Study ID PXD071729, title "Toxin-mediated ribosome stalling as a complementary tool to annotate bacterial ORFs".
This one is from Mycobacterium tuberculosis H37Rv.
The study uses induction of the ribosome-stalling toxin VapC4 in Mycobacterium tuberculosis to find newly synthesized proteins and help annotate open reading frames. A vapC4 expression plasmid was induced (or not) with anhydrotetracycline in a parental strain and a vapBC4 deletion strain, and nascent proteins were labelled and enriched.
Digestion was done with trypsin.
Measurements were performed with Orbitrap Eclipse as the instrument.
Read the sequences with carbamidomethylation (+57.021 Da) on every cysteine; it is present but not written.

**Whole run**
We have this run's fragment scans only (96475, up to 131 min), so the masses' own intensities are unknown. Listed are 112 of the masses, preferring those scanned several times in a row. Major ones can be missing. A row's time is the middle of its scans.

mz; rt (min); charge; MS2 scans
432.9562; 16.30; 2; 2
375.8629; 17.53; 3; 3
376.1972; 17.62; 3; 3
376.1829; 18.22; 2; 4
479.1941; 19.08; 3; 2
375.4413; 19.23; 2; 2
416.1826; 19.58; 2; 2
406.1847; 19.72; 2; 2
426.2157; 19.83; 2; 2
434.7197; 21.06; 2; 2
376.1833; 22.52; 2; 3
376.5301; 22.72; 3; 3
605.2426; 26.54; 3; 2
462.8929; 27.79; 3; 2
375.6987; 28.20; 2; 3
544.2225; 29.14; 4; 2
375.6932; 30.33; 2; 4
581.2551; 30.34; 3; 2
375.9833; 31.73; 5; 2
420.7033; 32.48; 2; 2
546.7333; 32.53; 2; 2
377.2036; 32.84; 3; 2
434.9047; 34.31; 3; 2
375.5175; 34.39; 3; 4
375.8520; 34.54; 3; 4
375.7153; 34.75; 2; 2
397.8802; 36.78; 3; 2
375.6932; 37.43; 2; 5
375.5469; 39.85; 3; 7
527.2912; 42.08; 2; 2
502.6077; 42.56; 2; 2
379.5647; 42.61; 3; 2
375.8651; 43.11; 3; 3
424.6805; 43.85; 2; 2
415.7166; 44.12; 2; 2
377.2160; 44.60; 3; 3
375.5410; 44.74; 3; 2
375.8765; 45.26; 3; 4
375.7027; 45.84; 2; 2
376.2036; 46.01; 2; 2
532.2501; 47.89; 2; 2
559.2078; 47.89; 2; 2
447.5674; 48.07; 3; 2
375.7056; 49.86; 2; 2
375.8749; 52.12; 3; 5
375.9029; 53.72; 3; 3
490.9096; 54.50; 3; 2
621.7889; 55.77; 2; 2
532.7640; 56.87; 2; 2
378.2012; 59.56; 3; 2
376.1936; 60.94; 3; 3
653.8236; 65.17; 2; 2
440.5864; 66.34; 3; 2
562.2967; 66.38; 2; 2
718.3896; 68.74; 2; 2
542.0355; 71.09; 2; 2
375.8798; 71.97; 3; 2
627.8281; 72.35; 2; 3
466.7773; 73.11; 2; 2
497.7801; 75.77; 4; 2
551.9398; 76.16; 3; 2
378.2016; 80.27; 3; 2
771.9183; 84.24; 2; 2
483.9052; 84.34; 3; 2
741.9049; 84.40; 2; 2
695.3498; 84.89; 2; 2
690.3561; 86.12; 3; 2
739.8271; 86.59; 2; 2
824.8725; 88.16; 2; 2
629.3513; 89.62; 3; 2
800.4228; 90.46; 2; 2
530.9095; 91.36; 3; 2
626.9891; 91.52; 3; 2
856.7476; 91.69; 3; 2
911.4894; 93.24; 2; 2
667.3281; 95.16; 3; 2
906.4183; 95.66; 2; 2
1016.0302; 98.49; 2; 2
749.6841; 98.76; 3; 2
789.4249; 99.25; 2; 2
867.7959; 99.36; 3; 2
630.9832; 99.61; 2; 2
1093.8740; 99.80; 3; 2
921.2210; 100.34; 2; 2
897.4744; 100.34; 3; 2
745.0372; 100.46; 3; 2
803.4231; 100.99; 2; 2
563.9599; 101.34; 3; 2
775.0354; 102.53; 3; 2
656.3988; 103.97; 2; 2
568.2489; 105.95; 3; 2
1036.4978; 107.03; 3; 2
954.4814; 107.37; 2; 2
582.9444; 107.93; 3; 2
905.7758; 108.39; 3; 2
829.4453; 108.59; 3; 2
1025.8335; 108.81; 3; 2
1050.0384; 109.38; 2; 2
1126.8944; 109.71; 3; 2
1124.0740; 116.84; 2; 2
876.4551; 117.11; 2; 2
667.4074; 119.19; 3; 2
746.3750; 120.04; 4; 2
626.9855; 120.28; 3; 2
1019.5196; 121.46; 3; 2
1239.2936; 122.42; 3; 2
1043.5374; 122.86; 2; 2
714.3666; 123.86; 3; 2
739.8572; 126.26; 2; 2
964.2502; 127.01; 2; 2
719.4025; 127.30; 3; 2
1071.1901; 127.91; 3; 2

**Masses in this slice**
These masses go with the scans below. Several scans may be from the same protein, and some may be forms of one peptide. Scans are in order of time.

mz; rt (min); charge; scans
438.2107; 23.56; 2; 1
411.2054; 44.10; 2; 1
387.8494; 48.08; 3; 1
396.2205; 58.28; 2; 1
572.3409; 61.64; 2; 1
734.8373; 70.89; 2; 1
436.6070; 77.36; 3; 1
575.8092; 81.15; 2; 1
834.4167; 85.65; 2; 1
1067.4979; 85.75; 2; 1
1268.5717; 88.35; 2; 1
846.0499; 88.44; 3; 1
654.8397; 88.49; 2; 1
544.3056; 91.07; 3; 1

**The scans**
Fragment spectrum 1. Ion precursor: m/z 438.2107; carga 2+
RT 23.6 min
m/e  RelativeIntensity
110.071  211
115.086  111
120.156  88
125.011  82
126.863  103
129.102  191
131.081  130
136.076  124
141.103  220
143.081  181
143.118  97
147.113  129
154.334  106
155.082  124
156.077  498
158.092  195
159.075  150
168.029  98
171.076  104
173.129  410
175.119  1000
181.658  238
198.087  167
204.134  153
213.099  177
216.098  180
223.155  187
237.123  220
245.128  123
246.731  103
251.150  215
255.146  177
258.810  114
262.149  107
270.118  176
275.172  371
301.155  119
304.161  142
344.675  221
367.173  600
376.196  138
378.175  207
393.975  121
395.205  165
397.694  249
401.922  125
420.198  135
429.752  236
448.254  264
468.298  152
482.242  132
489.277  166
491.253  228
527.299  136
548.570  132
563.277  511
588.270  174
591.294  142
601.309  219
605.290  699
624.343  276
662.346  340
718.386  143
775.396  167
Marked peaks: none
ID: no peptide assigned

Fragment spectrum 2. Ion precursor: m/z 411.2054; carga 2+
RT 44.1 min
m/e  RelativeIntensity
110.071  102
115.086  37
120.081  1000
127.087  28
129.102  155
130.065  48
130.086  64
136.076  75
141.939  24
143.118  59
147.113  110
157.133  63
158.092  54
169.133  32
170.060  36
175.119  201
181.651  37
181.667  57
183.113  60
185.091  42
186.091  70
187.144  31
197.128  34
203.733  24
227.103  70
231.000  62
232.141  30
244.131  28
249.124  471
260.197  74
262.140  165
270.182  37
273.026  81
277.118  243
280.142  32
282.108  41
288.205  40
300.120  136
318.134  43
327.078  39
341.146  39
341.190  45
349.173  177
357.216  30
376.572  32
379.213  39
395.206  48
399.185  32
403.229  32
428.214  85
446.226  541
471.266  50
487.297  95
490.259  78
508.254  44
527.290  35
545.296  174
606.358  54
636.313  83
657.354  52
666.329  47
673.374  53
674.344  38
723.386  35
Marked peaks:
y1	147.11
y2	262.14
y3	349.17
y4	446.23
y5	545.30
y6	674.34
b2	277.12
y1-H2O	129.10
y1-NH3	130.09
y2-H2O	244.13
y4-H2O	428.21
y5-H2O	527.29
a2	249.12
int(VP-CO)	169.13
int(PS)	185.09
int(VP)	197.13
int(PSD-H2O)	282.11
int(PSD)	300.12
Imm-F	120.08
ID: FEVPSDK
Match probability: 99%
Competing matches: none close

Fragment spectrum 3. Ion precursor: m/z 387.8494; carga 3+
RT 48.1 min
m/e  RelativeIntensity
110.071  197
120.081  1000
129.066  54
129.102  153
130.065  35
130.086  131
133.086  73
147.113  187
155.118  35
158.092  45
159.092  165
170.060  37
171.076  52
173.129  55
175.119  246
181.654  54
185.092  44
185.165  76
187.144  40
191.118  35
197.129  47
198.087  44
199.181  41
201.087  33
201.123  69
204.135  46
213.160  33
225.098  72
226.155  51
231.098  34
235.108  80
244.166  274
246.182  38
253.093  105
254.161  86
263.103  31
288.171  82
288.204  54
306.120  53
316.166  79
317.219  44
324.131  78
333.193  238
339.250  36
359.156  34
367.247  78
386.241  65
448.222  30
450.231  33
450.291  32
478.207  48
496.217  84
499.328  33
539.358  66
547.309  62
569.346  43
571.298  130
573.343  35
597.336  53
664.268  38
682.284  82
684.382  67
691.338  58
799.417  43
Marked peaks:
y1	147.11
y2	333.19
y3	448.22
y6	691.34
y1-H2O	129.10
y1-NH3	130.09
y2-NH3	316.17
a2	191.12
int(ADH)	324.13
int(SGVD)	359.16
Imm-H	110.07
Imm-F	120.08
Imm-W	159.09
ID: FADHSGVDWK
Match probability: 90%
Competing matches: none close

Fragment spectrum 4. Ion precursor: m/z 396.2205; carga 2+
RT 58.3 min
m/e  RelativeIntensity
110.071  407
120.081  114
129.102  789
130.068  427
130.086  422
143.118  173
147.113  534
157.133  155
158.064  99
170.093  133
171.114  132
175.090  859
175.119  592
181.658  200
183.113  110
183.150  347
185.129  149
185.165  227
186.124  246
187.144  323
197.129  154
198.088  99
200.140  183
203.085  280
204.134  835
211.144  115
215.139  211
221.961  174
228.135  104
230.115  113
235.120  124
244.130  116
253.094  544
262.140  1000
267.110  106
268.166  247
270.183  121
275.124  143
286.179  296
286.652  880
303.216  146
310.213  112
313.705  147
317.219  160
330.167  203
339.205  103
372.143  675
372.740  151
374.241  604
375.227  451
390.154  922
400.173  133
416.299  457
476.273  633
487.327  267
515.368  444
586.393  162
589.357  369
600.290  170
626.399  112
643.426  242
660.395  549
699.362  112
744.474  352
Marked peaks:
y1	147.11
y2	262.14
y3	375.23
y4	476.27
y5	589.36
y6	660.40
b2	203.09
y1-H2O	129.10
y1-NH3	130.09
y2-H2O	244.13
y5-H2O++	286.18
a2	175.09
int(TLD)	330.17
ID: MALTLDK
Match probability: 99%
Competing matches: none close
Probable co-eluting peptide: DHHPLVIGLGK, 3+, precursor 395.90. Ions: y2 204.13, b2 253.09, y3 317.22, y4 374.24, b3 390.15, y5 487.33, y6 586.39, b5 600.29, b6 699.36

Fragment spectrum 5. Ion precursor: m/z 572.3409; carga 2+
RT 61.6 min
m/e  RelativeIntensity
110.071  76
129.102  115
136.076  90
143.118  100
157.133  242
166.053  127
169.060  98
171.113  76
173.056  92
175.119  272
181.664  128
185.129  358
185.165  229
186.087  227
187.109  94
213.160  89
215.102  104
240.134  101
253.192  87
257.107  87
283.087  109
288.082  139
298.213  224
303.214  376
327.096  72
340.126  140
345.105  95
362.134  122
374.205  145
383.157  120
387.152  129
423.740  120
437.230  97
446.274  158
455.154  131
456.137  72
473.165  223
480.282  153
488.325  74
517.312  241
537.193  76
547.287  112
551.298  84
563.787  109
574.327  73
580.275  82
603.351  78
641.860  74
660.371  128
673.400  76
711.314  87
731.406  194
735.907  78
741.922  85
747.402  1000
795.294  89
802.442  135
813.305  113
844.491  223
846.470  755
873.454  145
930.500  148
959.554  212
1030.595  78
Marked peaks:
y1	175.12
y2	303.21
y4	547.29
y5	660.37
y6	747.40
y6++	374.21
y7	846.47
y7++	423.74
y8	959.55
y8++	480.28
y9	1030.60
b2	185.13
b3	298.21
a2	157.13
int(IV-CO)	185.17
int(VS)	187.11
int(IV)	213.16
ID: LAIVSIEDKR
Match probability: 99%
Competing matches: none close

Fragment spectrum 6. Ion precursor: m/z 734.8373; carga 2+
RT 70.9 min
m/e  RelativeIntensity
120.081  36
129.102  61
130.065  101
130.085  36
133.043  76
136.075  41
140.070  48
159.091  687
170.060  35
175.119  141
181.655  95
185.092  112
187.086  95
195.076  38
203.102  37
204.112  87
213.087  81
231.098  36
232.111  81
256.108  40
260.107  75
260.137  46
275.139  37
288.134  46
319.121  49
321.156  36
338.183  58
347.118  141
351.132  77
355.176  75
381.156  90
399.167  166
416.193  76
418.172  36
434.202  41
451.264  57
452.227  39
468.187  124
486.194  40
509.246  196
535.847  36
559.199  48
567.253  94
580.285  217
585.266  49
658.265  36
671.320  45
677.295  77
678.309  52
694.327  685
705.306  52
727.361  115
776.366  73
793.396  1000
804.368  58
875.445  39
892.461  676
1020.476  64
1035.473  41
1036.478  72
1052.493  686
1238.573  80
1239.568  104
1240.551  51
Marked peaks:
y1	175.12
y2	338.18
y3	452.23
y4	509.25
y5	580.29
y6	694.33
y7	793.40
y8	892.46
y9	1052.49
y10	1238.57
b2	231.10
y2-NH3	321.16
y6-NH3	677.30
y7-NH3	776.37
y8-NH3	875.45
y9-NH3	1035.47
b2-H2O	213.09
b3-H2O	399.17
b4-H2O	559.20
b5-H2O	658.27
a2	203.10
int(CV-CO)	232.11
int(CV)	260.11
int(TW)	288.13
int(WC-CO)	319.12
int(WC)	347.12
Imm-C(cam)	133.04
Imm-Y	136.08
Imm-W	159.09
y10 M+1	1239.57
ID: ETWCVVNAGNYR
Match probability: 99%
Competing matches: none close

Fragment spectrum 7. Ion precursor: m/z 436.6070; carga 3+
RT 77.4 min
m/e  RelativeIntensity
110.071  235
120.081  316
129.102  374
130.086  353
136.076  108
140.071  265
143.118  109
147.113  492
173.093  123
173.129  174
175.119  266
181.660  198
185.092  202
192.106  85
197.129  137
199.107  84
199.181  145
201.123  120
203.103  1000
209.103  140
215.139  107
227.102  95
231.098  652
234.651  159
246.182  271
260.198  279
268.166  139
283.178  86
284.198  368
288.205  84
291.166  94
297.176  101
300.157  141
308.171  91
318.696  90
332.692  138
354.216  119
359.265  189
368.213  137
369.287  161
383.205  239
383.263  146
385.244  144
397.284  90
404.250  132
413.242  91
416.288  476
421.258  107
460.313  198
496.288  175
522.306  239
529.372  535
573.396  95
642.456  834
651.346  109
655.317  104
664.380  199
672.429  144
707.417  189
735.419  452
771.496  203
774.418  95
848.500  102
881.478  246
Marked peaks:
y1	147.11
y2	260.20
y3	359.27
y4	460.31
y5	573.40
b2	227.10
b3	383.21
b3++	192.11
b4	496.29
b5++	297.18
b6	664.38
b6++	332.69
b7	735.42
b7++	368.21
b8	848.50
y1-H2O	129.10
y1-NH3	130.09
a2	199.11
a7	707.42
int(AITV)	385.24
ID: PERLPAAITVLK
Match probability: 99%
Competing matches: none close
Probable co-eluting peptide: TEILGLVK, 2+, precursor 436.78. Ions: b2 231.10, y2 246.18, y4 416.29, y5 529.37, y6 642.46, y7 771.50

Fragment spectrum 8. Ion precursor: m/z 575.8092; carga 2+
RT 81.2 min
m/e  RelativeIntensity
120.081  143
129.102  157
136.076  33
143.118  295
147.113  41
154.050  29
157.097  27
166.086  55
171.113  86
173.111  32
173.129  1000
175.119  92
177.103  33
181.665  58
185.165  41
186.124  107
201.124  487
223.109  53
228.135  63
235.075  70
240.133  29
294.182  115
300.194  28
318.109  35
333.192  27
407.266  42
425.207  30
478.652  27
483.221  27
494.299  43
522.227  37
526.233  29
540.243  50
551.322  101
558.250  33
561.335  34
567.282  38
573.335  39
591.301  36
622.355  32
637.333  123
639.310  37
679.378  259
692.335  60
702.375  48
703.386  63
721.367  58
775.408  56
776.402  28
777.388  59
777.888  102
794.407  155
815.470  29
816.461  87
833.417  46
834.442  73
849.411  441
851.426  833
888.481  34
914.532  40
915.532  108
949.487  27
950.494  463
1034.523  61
Marked peaks:
y1	147.11
y2	294.18
y3	407.27
y4	494.30
y5	551.32
y6	622.36
y7	679.38
y8	794.41
y9	851.43
y10	950.49
b2	201.12
b3	300.19
y1-H2O	129.10
y8-H2O	776.40
y8-NH3	777.39
y9-H2O	833.42
b8-H2O	639.31
a2	173.13
int(VG)	157.10
Imm-F	120.08
ID: SLVGDGAGSIFK
Match probability: 99%
Competing matches: none close

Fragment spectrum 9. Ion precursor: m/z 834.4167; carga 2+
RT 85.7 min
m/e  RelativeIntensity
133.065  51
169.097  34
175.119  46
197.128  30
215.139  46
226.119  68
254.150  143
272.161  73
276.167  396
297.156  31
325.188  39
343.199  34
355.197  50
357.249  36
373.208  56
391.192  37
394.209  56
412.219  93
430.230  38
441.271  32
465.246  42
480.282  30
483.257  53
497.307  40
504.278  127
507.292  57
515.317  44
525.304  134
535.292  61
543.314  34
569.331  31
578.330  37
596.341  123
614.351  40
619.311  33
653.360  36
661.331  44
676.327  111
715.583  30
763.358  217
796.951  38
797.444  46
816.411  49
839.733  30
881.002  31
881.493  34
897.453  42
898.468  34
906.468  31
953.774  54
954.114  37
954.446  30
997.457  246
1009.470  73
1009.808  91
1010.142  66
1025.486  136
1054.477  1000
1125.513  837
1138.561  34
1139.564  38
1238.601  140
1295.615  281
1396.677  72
Marked peaks:
y1	175.12
y2	276.17
y3	391.19
y4	504.28
y5	619.31
y6	676.33
y7	763.36
y9	997.46
y10	1054.48
y11	1125.51
y12	1238.60
y13	1295.62
y14	1396.68
b3	272.16
b4	373.21
b5	430.23
b6	543.31
b7	614.35
b3-H2O	254.15
b4-H2O	355.20
b5-H2O	412.22
b6-H2O	525.30
b7-H2O	596.34
b8-H2O	653.36
a6	515.32
int(TL-H2O)	197.13
int(TL)	215.14
int(TGLA)	343.20
ID: GTLTGLAGYASGDLDTR
Match probability: 99%
Competing matches: none close

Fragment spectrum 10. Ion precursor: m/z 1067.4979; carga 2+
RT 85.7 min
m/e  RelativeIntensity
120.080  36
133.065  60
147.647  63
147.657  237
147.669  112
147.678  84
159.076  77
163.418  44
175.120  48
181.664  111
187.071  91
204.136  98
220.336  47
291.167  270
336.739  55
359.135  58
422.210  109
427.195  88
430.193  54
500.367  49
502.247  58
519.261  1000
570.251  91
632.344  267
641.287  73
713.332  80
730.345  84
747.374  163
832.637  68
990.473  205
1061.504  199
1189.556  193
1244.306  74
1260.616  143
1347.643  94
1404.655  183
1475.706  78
Marked peaks:
y2	204.14
y3	291.17
y4	422.21
y5	519.26
y6	632.34
y7	747.37
y9	990.47
y10	1061.50
y12	1189.56
y13	1260.62
y14	1347.64
y15	1404.66
y16	1475.71
b2	187.07
b5	430.19
b9	730.35
b7-H2O	570.25
b8-H2O	641.29
a2	159.08
int(GWD)	359.14
ID: DAVGSGTAAGSAGAAGWDLPMSGK
Match probability: 99%
Competing matches: none close

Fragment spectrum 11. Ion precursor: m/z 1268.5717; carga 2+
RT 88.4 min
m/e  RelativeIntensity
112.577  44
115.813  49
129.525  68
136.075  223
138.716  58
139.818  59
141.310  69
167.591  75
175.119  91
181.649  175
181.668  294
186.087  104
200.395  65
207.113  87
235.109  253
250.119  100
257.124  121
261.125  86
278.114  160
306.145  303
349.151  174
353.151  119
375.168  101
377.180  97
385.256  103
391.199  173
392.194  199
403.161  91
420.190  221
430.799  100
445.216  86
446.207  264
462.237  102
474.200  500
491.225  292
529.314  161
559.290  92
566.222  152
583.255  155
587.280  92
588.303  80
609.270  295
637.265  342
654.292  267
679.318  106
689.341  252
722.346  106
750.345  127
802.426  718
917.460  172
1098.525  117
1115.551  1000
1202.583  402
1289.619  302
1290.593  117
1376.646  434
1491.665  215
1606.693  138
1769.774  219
Marked peaks:
y1	175.12
y3	385.26
y5	529.31
y6	689.34
y7	802.43
y8	917.46
y10	1115.55
y11	1202.58
y12	1289.62
y13	1376.65
y14	1491.67
y15	1606.69
y16	1769.77
b2	235.11
b3	306.15
b4	377.18
b5	491.23
b6	654.29
y10-NH3	1098.53
b5-NH3	474.20
b6-NH3	637.27
b7-NH3	750.35
a2	207.11
int(AN)	186.09
int(NY-CO)	250.12
int(AAN)	257.12
int(NY)	278.11
int(ANY)	349.15
int(NYI)	391.20
int(AANY)	420.19
int(ANYI)	462.24
Imm-Y	136.08
ID: YAAANYIYDDSSSPTDLCSGPLR
Match probability: 99%
Competing matches: none close

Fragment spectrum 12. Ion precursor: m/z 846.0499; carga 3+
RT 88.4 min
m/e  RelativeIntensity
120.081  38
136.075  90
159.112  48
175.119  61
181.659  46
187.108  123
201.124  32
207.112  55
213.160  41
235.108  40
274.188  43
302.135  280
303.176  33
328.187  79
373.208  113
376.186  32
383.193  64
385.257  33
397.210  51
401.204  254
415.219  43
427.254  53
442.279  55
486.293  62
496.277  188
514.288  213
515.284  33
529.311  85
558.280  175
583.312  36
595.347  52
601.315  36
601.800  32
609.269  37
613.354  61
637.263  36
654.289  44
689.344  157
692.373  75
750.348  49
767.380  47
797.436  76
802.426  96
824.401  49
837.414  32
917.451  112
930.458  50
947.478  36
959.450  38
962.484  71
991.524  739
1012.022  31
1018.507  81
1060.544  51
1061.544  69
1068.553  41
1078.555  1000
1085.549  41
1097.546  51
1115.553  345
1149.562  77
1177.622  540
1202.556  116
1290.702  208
The same neutral mass as scan 11, at another charge and at about the same time. The peaks in common include that scan's b6, y1, y3, y5, y6, y7, y8 and y10.
Marked peaks:
y1	175.12
y3	385.26
y4	442.28
y5	529.31
y6	689.34
y7	802.43
y8	917.45
y9	1018.51
y10	1115.55
y10++	558.28
y11++	601.80
b2	235.11
b6	654.29
b7	767.38
y10-H2O	1097.55
b6-NH3	637.26
b7-NH3	750.35
a2	207.11
Imm-Y	136.08
ID: YAAANYIYDDSSSPTDLCSGPLR
Match probability: 99%
Competing matches: none close
Probable co-eluting peptide: SVDVLVSPTTPTTAFR, 2+, precursor 845.96. Ions: b2 187.11, b3 302.14, b4 401.20, b5 514.29, b6 613.35, y6 692.37, y9 991.52, y10 1078.56, y11 1177.62, y12 1290.70

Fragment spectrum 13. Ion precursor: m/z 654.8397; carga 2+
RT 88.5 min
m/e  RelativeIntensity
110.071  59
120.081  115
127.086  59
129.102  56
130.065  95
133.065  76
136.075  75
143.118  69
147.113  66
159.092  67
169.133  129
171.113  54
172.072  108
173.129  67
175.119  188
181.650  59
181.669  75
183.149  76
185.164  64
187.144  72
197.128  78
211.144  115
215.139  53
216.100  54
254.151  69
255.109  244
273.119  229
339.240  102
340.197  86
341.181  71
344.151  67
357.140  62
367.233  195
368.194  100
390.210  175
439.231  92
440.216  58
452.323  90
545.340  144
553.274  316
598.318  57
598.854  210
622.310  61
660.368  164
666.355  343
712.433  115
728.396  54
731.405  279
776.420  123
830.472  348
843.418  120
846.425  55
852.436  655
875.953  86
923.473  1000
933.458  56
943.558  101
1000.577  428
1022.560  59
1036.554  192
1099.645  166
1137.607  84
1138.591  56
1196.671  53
Marked peaks:
y1	175.12
y3	390.21
y4	553.27
y5	666.36
y6	852.44
y7	923.47
y8	1036.55
y9	1137.61
b2	172.07
b3	273.12
b3-H2O	255.11
b4-H2O	368.19
b5-H2O	439.23
b5-NH3	440.22
int(TI-CO)	187.14
int(TI-H2O)	197.13
int(TI)	215.14
int(NT)	216.10
Imm-Y	136.08
Imm-W	159.09
ID: GNTIAWLYSQR
Match probability: 99%
Competing matches: none close

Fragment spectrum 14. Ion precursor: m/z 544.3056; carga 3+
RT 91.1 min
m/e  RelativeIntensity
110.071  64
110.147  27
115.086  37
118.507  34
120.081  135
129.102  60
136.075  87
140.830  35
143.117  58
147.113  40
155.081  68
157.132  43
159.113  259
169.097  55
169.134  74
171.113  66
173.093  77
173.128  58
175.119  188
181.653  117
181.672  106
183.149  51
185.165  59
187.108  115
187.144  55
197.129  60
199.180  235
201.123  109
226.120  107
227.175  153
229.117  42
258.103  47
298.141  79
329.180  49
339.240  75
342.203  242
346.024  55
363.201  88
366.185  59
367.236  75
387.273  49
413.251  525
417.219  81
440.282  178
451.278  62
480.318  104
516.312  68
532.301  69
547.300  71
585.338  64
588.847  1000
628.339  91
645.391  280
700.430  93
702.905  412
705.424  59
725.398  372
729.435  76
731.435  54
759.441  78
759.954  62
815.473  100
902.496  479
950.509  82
Marked peaks:
y1	175.12
y5	628.34
y6	725.40
y6++	363.20
y8	950.51
y9++	532.30
b3	298.14
b8-H2O	759.44
a2	173.09
ID: AEPLGVLPQPNELPR picked at isotope +1
Match probability: 75%
Competing matches: something else 25%

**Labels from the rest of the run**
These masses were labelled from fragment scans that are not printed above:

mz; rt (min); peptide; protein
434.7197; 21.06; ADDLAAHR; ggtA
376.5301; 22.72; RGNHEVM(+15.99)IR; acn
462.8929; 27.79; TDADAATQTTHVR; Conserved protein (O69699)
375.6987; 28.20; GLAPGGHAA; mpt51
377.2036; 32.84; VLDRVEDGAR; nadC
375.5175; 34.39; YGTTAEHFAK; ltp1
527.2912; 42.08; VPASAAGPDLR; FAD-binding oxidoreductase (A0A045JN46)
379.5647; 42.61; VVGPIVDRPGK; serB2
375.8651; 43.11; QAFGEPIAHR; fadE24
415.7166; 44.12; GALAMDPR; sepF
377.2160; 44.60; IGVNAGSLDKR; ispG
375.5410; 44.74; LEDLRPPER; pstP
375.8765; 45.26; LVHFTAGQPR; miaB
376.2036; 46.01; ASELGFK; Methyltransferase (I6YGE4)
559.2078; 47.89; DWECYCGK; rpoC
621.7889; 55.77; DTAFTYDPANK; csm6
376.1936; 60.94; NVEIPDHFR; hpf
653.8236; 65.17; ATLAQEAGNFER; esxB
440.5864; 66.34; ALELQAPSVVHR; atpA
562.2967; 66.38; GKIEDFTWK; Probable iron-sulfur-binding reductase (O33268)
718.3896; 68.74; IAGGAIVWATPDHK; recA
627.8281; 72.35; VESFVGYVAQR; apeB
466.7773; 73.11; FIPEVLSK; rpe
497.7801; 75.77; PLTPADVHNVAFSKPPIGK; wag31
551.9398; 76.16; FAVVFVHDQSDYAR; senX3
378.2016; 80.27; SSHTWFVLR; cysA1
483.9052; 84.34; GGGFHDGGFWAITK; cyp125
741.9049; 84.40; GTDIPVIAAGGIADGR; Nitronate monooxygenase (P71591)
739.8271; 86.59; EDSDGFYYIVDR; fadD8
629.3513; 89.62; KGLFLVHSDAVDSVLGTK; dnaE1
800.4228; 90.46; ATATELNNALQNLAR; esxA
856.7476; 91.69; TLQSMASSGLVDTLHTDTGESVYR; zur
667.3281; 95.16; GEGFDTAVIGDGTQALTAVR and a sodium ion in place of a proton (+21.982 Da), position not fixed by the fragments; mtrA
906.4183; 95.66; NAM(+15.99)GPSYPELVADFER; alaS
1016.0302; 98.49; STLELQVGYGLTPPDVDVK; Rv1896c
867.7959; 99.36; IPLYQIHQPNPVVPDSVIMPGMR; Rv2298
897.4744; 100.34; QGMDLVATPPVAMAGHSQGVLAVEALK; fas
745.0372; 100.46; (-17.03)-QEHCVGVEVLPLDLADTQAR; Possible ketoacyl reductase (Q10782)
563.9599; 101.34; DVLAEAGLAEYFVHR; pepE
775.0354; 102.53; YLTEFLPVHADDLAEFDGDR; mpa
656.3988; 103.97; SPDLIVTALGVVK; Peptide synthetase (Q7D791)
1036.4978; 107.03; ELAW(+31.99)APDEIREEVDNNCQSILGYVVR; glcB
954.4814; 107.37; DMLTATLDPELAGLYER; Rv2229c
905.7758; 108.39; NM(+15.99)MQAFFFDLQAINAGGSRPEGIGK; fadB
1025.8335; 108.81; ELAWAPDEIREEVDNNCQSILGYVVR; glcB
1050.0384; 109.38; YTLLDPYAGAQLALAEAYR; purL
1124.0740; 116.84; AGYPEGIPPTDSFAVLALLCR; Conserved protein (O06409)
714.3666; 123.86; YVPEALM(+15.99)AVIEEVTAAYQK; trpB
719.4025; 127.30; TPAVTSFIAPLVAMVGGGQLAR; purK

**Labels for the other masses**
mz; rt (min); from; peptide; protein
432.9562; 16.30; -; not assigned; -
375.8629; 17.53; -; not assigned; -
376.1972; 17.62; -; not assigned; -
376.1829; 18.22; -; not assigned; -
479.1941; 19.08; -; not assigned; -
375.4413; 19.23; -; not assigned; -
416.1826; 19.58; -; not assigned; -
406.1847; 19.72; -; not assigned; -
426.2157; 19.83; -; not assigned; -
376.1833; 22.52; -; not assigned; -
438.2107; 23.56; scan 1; not assigned; -
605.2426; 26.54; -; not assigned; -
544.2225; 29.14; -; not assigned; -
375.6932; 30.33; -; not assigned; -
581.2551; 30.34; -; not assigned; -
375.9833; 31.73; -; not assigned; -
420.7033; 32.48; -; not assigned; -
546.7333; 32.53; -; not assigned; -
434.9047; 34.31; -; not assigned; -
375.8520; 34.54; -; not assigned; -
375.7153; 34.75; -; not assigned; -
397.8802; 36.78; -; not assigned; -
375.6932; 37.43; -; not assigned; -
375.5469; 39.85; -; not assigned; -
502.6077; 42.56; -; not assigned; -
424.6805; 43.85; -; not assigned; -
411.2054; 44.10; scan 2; FEVPSDK; ponA2
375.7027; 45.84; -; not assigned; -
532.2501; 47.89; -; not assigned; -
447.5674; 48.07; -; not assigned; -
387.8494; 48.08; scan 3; FADHSGVDWK; ponA2
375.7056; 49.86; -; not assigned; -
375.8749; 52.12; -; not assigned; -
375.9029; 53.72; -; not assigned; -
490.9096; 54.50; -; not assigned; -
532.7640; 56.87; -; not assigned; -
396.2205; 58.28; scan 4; MALTLDK; ponA2
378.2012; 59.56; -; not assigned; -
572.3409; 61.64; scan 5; LAIVSIEDKR; ponA2
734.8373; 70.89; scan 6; ETWCVVNAGNYR; ponA2
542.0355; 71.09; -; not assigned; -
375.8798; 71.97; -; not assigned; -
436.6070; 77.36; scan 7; PERLPAAITVLK; ponA2
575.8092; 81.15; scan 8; SLVGDGAGSIFK; ponA2
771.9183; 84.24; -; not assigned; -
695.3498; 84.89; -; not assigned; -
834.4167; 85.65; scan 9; GTLTGLAGYASGDLDTR; ponA2
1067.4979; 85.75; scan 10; DAVGSGTAAGSAGAAGWDLPMSGK; ponA2
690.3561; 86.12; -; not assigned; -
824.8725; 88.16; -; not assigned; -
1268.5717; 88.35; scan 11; YAAANYIYDDSSSPTDLCSGPLR; ponA2
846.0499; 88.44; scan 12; YAAANYIYDDSSSPTDLCSGPLR; ponA2
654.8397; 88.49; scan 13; GNTIAWLYSQR; ponA2
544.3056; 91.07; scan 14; AEPLGVLPQPNELPR picked at isotope +1 (uncertain); ponA2, if the peptide is right
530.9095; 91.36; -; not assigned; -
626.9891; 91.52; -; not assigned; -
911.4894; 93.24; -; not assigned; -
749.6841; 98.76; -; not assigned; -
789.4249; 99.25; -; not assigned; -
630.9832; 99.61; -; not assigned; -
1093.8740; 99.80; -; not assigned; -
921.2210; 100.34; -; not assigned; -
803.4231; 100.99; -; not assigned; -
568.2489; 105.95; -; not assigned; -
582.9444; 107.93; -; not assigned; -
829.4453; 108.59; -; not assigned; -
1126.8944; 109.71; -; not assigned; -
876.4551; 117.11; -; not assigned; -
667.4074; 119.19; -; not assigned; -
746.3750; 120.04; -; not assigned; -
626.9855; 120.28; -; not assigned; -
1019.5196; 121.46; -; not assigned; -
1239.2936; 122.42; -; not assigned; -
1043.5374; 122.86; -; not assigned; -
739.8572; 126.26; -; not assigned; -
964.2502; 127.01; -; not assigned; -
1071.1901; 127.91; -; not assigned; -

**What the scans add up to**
- Scans 2, 3, 4, 5, 6, 7, 8, 9, 10, 11, 12 and 13: 11 peptides of Murein polymerase (ponA2, A0A5R1Z6W3). These scans cover residues 2-13, 70-80, 82-88, 95-131, 173-179, 390-401, 441-452, 590-613 and 632-654 of its 810 residues. Scan 14 may belong here too.